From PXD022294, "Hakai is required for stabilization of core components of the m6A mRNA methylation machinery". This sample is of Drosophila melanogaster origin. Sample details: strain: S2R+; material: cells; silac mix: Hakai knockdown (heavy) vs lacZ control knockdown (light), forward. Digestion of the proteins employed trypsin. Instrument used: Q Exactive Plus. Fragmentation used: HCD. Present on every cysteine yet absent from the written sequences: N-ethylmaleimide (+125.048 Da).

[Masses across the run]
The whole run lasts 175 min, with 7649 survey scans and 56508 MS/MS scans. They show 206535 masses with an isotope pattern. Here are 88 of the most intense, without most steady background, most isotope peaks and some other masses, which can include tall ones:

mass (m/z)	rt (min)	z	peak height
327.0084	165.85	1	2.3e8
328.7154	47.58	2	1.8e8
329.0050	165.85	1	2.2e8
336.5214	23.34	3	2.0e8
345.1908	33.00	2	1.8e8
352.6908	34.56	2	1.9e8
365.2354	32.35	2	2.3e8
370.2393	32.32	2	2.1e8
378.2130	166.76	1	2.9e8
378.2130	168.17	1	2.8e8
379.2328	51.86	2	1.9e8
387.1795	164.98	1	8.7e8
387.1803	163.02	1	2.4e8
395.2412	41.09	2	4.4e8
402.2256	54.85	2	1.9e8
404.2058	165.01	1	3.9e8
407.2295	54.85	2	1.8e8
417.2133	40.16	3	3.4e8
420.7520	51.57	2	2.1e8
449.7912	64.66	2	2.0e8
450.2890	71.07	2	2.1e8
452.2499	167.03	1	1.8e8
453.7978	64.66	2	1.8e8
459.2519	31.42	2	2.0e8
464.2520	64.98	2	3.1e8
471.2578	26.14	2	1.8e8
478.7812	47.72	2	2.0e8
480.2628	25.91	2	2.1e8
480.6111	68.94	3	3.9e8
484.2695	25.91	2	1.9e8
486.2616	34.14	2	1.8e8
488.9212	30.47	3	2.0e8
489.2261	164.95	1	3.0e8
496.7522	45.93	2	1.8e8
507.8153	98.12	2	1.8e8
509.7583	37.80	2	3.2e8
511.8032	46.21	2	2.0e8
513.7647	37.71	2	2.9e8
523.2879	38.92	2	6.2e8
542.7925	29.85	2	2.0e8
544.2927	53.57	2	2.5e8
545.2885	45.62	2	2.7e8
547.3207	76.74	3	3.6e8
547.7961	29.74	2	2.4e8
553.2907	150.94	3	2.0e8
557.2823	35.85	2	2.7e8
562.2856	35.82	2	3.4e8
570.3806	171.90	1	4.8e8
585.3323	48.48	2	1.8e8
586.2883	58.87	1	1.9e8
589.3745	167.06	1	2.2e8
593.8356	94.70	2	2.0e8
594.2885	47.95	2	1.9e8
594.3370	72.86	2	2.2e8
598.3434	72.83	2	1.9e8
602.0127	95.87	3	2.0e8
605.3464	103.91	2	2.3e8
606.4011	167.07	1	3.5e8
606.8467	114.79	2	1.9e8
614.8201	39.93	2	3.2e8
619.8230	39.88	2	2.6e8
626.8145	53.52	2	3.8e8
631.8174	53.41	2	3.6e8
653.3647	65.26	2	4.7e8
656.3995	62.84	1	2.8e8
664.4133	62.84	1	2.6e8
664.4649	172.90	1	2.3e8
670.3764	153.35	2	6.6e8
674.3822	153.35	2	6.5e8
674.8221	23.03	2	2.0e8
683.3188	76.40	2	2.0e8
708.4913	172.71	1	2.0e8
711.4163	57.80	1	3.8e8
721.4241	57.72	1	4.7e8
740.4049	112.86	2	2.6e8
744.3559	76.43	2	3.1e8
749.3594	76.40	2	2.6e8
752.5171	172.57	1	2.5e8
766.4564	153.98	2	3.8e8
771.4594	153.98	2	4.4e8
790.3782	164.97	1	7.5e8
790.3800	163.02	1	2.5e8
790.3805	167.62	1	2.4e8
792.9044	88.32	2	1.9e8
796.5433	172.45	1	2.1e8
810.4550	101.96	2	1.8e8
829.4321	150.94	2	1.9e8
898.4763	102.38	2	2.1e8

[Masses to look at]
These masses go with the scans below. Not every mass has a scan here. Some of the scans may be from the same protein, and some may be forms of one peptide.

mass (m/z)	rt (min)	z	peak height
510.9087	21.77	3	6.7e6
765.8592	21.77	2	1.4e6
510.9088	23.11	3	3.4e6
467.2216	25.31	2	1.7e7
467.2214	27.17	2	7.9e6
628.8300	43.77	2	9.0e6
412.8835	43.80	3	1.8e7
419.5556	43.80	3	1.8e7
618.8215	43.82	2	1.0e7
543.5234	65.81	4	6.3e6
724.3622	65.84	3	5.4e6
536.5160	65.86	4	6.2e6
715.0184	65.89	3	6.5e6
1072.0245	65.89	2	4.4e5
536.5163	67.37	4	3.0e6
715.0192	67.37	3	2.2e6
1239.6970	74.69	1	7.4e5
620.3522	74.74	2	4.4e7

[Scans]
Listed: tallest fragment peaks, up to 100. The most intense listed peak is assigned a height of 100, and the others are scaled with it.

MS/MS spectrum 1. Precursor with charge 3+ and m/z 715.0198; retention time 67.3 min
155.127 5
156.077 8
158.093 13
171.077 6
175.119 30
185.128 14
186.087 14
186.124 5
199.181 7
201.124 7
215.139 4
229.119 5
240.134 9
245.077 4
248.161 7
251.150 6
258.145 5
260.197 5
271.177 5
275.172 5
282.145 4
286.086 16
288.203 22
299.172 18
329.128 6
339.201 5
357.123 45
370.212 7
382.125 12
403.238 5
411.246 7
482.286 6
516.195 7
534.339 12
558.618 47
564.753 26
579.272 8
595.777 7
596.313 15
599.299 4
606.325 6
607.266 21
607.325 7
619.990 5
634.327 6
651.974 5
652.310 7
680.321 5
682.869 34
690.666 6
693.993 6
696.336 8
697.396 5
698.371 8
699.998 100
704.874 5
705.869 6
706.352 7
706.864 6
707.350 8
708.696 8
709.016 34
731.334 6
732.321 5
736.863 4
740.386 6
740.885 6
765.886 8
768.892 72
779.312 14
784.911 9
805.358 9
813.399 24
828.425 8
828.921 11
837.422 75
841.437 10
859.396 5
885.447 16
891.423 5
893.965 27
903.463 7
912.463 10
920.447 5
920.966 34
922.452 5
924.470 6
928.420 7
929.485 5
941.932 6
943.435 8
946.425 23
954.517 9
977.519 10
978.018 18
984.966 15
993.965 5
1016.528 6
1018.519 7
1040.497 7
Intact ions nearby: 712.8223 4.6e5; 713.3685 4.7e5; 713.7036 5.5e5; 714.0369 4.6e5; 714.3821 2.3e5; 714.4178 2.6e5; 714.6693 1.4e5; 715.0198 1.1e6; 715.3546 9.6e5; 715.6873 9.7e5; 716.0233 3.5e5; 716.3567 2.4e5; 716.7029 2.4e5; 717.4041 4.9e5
What each peak is:
158.093 y1-NH3
175.119 y1
185.128 internal AI
251.150 internal IH
271.177 y2-NH3
286.086 b2
288.203 y2
329.128 a3
357.123 b3
403.238 y6^2
534.339 y4
579.272 a5
596.313 y15^3
607.266 b5
619.990 y16^3
682.869 y11^2
709.016 parent-H2O^3
740.386 y12^2
740.885 y12^2 M+1
768.892 y13^2
779.312 b7
805.358 b14^2
837.422 y14^2
885.447 y15-NH3^2
893.965 y15^2
920.966 y16-NH3^2
928.420 b16^2
929.485 y16^2
984.966 b17^2
Call: CGAIHGDKSQSERDFVLR [99%]

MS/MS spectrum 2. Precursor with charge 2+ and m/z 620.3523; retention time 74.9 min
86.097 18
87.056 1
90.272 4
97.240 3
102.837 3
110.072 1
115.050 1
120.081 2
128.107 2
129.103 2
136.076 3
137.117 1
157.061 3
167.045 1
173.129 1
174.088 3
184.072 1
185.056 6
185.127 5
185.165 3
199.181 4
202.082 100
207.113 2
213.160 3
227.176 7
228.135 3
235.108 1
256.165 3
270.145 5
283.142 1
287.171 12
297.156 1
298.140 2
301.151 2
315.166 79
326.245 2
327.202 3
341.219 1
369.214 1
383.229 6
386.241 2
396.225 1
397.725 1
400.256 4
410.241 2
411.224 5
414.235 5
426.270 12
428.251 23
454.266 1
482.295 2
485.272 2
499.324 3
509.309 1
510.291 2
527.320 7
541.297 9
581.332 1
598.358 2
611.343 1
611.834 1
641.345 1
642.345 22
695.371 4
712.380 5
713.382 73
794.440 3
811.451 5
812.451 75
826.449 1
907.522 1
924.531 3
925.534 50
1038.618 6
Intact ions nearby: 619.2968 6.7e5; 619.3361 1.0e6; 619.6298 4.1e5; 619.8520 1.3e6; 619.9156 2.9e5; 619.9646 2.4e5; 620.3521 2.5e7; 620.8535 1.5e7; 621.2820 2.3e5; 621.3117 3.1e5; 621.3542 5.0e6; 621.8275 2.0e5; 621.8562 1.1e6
What each peak is:
86.097 L/I immonium
87.056 N immonium
174.088 a2
184.072 b2-H2O
185.056 b2-NH3
185.127 y1
185.165 internal LV-CO
199.181 internal IL-CO
202.082 b2
213.160 internal LV
227.176 internal IL
228.135 internal NI
256.165 y2
287.171 a3
297.156 b3-H2O
298.140 b3-NH3
315.166 b3
326.245 internal ILV
327.202 y3
341.219 internal NIL
397.725 y8-H2O^2
400.256 a4
410.241 b4-H2O
411.224 b4-NH3
426.270 y4
428.251 b4
454.266 y9-H2O^2
499.324 a5
509.309 b5-H2O
510.291 b5-NH3
527.320 b5
541.297 y5
581.332 b6-NH3
598.358 b6
611.343 parent-H2O^2
611.834 parent-NH3^2
642.345 y6
695.371 y7-H2O
713.382 y7
794.440 y8-H2O
812.451 y8
907.522 y9-H2O
925.534 y9
1038.618 y10
Call: SNILVATDVAAR[+10.0083] [99%]

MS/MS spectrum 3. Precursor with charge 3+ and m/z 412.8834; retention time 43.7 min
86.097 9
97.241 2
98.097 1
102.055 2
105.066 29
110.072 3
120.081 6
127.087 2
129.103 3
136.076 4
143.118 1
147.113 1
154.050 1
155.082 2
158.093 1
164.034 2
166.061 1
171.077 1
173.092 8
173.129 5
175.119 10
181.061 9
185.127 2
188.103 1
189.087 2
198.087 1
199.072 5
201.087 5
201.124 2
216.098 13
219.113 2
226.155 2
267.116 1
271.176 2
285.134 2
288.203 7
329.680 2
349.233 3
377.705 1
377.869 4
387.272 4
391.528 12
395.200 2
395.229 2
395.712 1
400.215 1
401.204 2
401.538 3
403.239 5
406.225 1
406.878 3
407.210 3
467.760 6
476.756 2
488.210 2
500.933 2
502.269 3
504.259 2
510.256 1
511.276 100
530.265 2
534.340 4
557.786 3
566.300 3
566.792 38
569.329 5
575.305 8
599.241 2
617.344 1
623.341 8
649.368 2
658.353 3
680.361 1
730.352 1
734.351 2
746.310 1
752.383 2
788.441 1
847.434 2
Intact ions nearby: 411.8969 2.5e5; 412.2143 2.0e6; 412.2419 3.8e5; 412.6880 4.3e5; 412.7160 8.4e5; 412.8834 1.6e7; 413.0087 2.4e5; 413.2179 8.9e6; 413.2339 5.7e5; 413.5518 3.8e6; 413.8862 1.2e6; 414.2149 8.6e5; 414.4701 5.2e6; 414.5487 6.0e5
Compared with scan 1, the neutral mass is about 906.41 Da lighter. The peaks in common include that scan's y1, y2, y4 and y6^2.
What each peak is:
86.097 L/I immonium
102.055 E immonium
120.081 F immonium
158.093 y1-NH3
175.119 y1
188.103 a2
198.087 b2-H2O
199.072 b2-NH3
216.098 b2
271.176 y2-NH3
288.203 y2
387.272 y3
403.239 y6^2
406.878 parent-H2O^3
407.210 parent-NH3^3
467.760 y7^2
488.210 internal SERD
502.269 y8-H2O^2
511.276 y8^2
534.340 y4
566.300 y9-H2O^2
566.792 y9-NH3^2
575.305 y9^2
649.368 y5
788.441 y6-NH3
Call: SQSERDFVLR [99%]

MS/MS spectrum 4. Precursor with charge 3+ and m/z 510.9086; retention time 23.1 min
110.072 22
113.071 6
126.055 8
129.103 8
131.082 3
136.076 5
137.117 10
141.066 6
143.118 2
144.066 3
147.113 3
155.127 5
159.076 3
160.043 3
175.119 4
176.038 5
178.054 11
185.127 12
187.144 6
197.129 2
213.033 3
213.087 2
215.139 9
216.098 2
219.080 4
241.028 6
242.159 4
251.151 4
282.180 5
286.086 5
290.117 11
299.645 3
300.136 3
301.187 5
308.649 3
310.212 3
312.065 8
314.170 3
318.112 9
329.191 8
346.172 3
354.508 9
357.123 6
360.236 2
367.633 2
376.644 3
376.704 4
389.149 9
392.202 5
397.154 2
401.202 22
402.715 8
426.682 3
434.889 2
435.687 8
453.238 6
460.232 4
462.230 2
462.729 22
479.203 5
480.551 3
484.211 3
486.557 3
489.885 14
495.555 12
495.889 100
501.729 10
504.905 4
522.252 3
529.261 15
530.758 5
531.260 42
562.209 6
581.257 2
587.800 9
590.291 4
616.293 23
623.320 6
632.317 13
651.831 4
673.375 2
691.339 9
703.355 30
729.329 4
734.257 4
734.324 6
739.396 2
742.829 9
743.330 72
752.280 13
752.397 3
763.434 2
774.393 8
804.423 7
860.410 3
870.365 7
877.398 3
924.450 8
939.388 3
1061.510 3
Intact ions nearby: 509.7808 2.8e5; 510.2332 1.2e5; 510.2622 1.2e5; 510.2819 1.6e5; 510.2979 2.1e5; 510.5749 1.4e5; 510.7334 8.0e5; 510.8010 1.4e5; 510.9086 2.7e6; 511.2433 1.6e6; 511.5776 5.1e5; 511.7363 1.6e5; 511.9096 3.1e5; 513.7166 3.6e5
Relative to scan 1, this peptide measures about 612.33 Da lighter. The peaks in common include scan 1's b2 and b3. Shifted by that mass, divided by the ion's charge: that scan's y11^2 to 376.704 (y6^2 here), y13^2 to 462.729 (y8^2 here), y14^2 to 531.260 (y9^2 here), y15^2 to 587.800 (y10^2 here), y15^3 to 392.202 (y10^3 here).
What each peak is:
110.072 H immonium
185.127 y1
286.086 b2
299.645 y5-H2O^2
300.136 y5-NH3^2
308.649 y5^2
314.170 y2
357.123 b3
376.704 y6^2
392.202 y10^3
401.202 y3
434.889 y12^3
462.729 y8^2
501.729 b9^2
504.905 parent-H2O^3
522.252 y9-H2O^2
529.261 y4
531.260 y9^2
587.800 y10^2
616.293 y5
623.320 y11^2
651.831 y12^2
752.397 y6
924.450 y8
1061.510 y9
Call: CGAIHGDK[+8.0142]SQSER[+10.0083] [99%]

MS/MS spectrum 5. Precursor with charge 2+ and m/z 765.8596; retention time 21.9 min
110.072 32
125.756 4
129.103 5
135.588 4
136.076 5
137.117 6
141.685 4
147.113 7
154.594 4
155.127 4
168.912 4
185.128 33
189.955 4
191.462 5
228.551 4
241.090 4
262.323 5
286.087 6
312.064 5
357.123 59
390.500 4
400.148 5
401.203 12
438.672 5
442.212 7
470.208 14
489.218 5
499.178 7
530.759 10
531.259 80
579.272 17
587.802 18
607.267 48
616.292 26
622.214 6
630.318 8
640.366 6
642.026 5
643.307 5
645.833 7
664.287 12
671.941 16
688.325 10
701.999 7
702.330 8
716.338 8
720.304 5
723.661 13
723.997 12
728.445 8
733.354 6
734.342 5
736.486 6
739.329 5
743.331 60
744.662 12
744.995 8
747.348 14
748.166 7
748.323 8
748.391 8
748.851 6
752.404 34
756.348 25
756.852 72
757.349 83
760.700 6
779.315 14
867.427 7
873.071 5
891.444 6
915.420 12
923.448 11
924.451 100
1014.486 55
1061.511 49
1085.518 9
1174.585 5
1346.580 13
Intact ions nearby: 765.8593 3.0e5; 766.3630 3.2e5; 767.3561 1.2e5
Same neutral mass as scan 4, in a different charge state. The peaks in common include that scan's y1, y3, y5, y6, y8, y9, y9^2 and y10^2.
What each peak is:
110.072 H immonium
185.128 y1
286.087 b2
357.123 b3
401.203 y3
442.212 a4
470.208 b4
531.259 y9^2
579.272 a5
587.802 y10^2
607.267 b5
616.292 y5
664.287 b6
752.404 y6
756.852 parent-H2O^2
757.349 parent-NH3^2
779.315 b7
867.427 y7
915.420 b8
924.451 y8
1061.511 y9
1174.585 y10
1346.580 b12
Call: CGAIHGDK[+8.0142]SQSER[+10.0083] [99%]

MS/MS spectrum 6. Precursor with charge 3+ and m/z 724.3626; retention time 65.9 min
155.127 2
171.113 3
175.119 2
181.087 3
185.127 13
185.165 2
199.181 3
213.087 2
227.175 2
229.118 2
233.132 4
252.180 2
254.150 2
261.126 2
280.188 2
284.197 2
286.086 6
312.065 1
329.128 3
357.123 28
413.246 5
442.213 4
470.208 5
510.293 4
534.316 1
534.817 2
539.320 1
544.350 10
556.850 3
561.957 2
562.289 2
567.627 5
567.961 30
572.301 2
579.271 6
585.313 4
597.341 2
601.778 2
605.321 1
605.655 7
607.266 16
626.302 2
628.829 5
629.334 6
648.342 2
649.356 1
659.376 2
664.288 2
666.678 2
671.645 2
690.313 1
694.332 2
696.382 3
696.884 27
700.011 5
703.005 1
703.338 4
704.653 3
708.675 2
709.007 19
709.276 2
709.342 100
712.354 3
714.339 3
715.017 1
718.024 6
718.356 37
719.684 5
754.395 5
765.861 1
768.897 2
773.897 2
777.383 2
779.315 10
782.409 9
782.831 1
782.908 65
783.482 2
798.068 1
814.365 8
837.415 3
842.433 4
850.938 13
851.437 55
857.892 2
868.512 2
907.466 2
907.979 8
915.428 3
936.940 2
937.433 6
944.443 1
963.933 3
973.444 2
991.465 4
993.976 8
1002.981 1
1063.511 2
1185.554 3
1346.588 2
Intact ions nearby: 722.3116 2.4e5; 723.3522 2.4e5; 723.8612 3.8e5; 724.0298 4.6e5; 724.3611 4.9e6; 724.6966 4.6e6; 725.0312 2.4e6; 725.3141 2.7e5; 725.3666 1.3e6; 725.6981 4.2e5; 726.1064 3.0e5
Against scan 5, this peptide measures about 640.36 Da heavier. The peaks in common include that scan's b3, b4, b5, b6, b7, b8, b12 and y1. Shifted by that mass, divided by the ion's charge: that scan's y9^2 to 851.437 (y14^2 here), y10^2 to 907.979 (y15^2 here).
What each peak is:
185.127 y1
286.086 b2
329.128 a3
357.123 b3
413.246 y6^2
442.213 a4
470.208 b4
544.350 y4
579.271 a5
585.313 y9^2
605.655 y15^3
607.266 b5
628.829 y10^2
629.334 y16^3
648.342 y17^3
659.376 y5
664.288 b6
696.884 y11^2
718.356 parent-H2O^3
754.395 y12^2
773.897 y13-H2O^2
779.315 b7
782.908 y13^2
814.365 b14^2
842.433 y14-H2O^2
851.437 y14^2
907.979 y15^2
915.428 b8
937.433 b16^2
993.976 b17^2
1346.588 b12
Call: CGAIHGDK[+8.0142]SQSER[+10.0083]DFVLR[+10.0083] [99%]

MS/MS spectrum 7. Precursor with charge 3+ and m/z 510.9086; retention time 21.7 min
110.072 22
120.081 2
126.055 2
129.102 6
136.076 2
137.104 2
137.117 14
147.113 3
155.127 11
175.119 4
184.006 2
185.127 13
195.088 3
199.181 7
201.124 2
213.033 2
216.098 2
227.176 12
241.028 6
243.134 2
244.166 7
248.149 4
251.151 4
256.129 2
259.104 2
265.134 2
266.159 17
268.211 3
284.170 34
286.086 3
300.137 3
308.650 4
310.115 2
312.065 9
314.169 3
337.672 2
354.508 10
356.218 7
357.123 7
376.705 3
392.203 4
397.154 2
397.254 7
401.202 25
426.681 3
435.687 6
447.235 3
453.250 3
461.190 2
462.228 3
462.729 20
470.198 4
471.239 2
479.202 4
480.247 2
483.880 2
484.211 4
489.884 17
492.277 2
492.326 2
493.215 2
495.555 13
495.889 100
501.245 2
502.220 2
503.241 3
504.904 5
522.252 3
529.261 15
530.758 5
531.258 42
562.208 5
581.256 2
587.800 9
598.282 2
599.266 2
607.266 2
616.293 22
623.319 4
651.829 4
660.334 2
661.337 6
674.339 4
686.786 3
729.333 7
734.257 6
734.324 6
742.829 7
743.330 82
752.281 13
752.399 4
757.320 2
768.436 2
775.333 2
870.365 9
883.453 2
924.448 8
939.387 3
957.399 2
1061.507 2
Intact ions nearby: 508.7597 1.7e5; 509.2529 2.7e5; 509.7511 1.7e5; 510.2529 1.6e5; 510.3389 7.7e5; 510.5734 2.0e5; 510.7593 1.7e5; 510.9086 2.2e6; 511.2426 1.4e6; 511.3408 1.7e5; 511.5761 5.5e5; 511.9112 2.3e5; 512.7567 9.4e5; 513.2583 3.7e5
Same precursor as scan 4. The peaks in common include scan 4's y8, y8^2, y9, y9^2, y10^2, y10^3, y11^2 and y12^2.
What each peak is:
110.072 H immonium
185.127 y1
256.129 y4-H2O^2
265.134 y4^2
286.086 b2
300.137 y5-NH3^2
308.650 y5^2
310.115 internal HGD
314.169 y2
357.123 b3
376.705 y6^2
392.203 y10^3
401.202 y3
462.729 y8^2
493.215 b9-NH3^2
504.904 parent-H2O^3
522.252 y9-H2O^2
529.261 y4
531.258 y9^2
587.800 y10^2
598.282 y5-H2O
599.266 y5-NH3
607.266 b5
616.293 y5
623.319 y11^2
651.829 y12^2
752.399 y6
924.448 y8
1061.507 y9
Call: CGAIHGDK[+8.0142]SQSER[+10.0083] [99%]

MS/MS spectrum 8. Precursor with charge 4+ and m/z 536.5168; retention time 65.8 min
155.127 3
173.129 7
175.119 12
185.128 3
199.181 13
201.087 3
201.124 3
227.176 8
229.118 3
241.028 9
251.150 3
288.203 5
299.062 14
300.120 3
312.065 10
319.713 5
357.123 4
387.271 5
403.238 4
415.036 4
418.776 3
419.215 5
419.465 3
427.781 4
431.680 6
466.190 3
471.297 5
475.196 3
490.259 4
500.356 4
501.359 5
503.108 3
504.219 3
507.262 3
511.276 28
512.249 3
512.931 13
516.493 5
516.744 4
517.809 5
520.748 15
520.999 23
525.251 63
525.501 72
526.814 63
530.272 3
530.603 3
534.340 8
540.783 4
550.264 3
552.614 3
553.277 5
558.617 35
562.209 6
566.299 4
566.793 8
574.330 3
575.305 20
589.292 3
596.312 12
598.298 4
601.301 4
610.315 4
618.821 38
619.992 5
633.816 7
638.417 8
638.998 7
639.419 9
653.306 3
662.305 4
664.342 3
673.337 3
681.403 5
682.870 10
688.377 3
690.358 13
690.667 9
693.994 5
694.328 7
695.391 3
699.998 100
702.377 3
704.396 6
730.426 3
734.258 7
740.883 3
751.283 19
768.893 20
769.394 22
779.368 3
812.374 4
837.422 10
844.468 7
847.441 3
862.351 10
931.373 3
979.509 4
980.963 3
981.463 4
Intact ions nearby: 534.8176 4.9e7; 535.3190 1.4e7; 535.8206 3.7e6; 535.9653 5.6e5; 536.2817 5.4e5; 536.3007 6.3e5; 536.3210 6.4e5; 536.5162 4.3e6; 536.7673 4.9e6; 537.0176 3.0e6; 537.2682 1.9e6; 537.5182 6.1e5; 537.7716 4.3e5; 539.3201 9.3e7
The same neutral mass as scan 1, in a different charge state. The peaks in common include scan 1's y2, y4, y6^2, y11^2, y13^2, y14^2, y15^3 and y16^3.
What each peak is:
175.119 y1
288.203 y2
357.123 b3
387.271 y3
403.238 y6^2
511.276 y8^2
512.931 y13^3
534.340 y4
558.617 y14^3
566.299 y9-H2O^2
566.793 y9-NH3^2
575.305 y9^2
596.312 y15^3
618.821 y10^2
619.992 y16^3
638.998 y17^3
682.870 y11^2
768.893 y13^2
769.394 y13^2 M+1
837.422 y14^2
Call: CGAIHGDKSQSERDFVLR [99%]

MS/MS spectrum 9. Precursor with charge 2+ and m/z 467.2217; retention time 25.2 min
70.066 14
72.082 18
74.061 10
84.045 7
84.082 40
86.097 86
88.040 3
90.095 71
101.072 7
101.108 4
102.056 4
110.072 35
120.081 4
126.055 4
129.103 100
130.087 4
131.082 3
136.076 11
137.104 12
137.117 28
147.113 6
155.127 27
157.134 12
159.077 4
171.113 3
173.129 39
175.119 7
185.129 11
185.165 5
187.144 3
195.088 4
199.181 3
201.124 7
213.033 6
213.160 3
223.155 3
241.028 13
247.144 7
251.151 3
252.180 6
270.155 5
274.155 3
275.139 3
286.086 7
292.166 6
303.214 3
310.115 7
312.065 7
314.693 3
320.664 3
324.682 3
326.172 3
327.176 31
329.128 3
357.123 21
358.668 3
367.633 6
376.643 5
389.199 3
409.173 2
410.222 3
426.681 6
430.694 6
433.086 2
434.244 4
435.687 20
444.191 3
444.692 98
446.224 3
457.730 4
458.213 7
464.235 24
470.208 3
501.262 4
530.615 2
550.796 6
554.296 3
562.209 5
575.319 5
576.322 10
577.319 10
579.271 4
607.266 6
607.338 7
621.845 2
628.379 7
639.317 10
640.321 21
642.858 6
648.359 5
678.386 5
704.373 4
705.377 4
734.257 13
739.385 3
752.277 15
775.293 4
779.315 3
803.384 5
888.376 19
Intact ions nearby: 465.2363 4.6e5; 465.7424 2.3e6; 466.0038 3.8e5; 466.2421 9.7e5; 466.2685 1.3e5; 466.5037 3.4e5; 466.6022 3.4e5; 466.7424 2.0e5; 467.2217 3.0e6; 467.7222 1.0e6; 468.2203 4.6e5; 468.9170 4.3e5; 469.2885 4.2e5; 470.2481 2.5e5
Compared with scan 4, the neutral mass is about 597.28 Da lighter. Recurring here: scan 4's b2 and b3. Moved by the same mass, divided by the ion's charge: scan 4's y6 to 155.127 (y1 here), y8 to 327.176 (y3 here), y9 to 464.235 (y4 here), y11^2 to 324.682 (y6^2 here).
What each peak is:
86.097 L/I immonium
88.040 D immonium
110.072 H immonium
137.117 y1-H2O
155.127 y1
270.155 y2
286.086 b2
310.115 internal HGD
324.682 y6^2
327.176 y3
329.128 a3
357.123 b3
446.224 y4-H2O
458.213 parent-H2O^2
464.235 y4
470.208 b4
577.319 y5
579.271 a5
607.266 b5
648.359 y6
705.377 y7
779.315 b7
Call: CGAIHGDK[+8.0142] [99%]

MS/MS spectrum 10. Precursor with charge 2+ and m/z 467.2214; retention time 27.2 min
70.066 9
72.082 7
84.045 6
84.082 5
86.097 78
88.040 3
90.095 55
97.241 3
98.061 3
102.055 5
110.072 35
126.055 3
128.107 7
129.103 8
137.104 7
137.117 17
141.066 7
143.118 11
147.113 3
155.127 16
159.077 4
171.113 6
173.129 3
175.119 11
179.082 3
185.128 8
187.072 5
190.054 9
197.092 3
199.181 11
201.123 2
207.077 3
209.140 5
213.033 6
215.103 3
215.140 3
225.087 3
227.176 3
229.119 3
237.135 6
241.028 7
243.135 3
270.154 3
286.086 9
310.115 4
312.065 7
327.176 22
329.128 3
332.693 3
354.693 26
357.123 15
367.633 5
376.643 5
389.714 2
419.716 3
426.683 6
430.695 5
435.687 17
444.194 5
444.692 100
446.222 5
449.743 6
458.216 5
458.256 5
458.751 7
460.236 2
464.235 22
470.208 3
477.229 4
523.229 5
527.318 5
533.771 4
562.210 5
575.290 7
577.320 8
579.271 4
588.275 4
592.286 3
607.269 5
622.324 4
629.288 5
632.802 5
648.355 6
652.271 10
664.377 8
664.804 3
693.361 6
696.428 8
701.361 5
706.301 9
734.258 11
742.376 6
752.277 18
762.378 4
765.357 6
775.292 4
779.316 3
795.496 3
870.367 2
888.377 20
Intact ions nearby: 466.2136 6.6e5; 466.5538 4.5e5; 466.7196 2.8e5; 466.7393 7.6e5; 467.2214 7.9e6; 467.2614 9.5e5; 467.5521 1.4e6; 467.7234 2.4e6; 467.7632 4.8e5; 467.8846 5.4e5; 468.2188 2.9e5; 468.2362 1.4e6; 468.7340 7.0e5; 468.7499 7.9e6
The same precursor as scan 9, but 2 min later. Shared peaks include scan 9's b5, b7, y1, y2, y3, y4, y5 and y6.
What each peak is:
86.097 L/I immonium
88.040 D immonium
110.072 H immonium
137.117 y1-H2O
155.127 y1
270.154 y2
286.086 b2
310.115 internal HGD
327.176 y3
329.128 a3
357.123 b3
446.222 y4-H2O
458.216 parent-H2O^2
464.235 y4
470.208 b4
577.320 y5
579.271 a5
607.269 b5
648.355 y6
779.316 b7
Call: CGAIHGDK[+8.0142] [99%]

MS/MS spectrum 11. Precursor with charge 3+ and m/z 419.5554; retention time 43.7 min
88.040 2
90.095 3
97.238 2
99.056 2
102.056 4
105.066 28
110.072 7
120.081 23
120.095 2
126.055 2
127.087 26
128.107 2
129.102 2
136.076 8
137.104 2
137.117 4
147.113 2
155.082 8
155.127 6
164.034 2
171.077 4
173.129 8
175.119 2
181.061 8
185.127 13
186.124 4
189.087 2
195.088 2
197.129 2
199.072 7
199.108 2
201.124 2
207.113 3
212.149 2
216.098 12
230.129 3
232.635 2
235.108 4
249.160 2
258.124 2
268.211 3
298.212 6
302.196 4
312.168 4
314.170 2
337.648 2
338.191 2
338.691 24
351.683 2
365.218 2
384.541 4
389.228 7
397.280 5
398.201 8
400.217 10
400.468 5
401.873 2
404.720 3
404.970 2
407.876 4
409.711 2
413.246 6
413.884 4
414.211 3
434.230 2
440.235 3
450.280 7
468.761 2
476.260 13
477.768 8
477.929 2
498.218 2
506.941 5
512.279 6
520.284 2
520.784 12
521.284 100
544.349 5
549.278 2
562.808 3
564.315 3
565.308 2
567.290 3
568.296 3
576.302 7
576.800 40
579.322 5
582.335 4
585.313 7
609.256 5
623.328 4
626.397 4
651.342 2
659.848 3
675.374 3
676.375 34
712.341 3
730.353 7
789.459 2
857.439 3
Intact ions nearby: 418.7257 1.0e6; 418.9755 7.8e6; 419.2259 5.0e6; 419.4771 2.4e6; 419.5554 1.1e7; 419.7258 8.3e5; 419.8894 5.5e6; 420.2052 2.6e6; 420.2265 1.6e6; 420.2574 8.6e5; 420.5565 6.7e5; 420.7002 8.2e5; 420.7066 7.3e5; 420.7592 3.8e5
Compared with scan 3, this peptide measures about 20.02 Da heavier. The peaks in common include scan 3's b2. Moved by the same mass, divided by the ion's charge: scan 3's y6^2 to 413.246, y7^2 to 477.768, y8^2 to 521.284, y9^2 to 585.313.
What each peak is:
88.040 D immonium
102.056 E immonium
120.081 F immonium
185.127 y1
199.072 b2-NH3
216.098 b2
298.212 y2
397.280 y3
413.246 y6^2
413.884 parent-NH3^3
468.761 y7-H2O^2
477.768 y7^2
498.218 internal SER[+10.0083]D
512.279 y8-H2O^2
521.284 y8^2
544.349 y4
576.800 y9-NH3^2
585.313 y9^2
Call: SQSER[+10.0083]DFVLR[+10.0083] [99%]

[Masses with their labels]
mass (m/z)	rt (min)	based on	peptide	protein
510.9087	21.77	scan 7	CGAIHGDK[+8.0142]SQSER[+10.0083]	Rm62
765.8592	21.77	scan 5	CGAIHGDK[+8.0142]SQSER[+10.0083]	Rm62
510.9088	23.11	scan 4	CGAIHGDK[+8.0142]SQSER[+10.0083]	Rm62
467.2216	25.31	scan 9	CGAIHGDK[+8.0142]	Rm62
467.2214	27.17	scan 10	CGAIHGDK[+8.0142]	Rm62
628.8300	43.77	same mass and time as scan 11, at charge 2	SQSER[+10.0083]DFVLR[+10.0083]	Rm62
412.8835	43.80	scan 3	SQSERDFVLR	Rm62
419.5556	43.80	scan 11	SQSER[+10.0083]DFVLR[+10.0083]	Rm62
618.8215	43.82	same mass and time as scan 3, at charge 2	SQSERDFVLR	Rm62
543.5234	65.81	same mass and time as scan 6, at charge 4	CGAIHGDK[+8.0142]SQSER[+10.0083]DFVLR[+10.0083]	Rm62
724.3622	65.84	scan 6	CGAIHGDK[+8.0142]SQSER[+10.0083]DFVLR[+10.0083]	Rm62
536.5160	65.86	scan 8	CGAIHGDKSQSERDFVLR	Rm62
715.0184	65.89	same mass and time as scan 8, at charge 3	CGAIHGDKSQSERDFVLR	Rm62
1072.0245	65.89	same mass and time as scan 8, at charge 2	CGAIHGDKSQSERDFVLR	Rm62
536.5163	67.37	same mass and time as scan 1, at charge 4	CGAIHGDKSQSERDFVLR	Rm62
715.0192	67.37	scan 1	CGAIHGDKSQSERDFVLR	Rm62
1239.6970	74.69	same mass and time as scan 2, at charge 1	SNILVATDVAAR[+10.0083]	Rm62
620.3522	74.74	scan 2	SNILVATDVAAR[+10.0083]	Rm62

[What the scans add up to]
- Scans 1, 2, 3, 4, 5, 6, 7, 8, 9, 10 and 11: 5 peptides of ATP-dependent RNA helicase p62 (Rm62, P19109). These scans cover residues 557-574 and 581-592 of its 719 residues.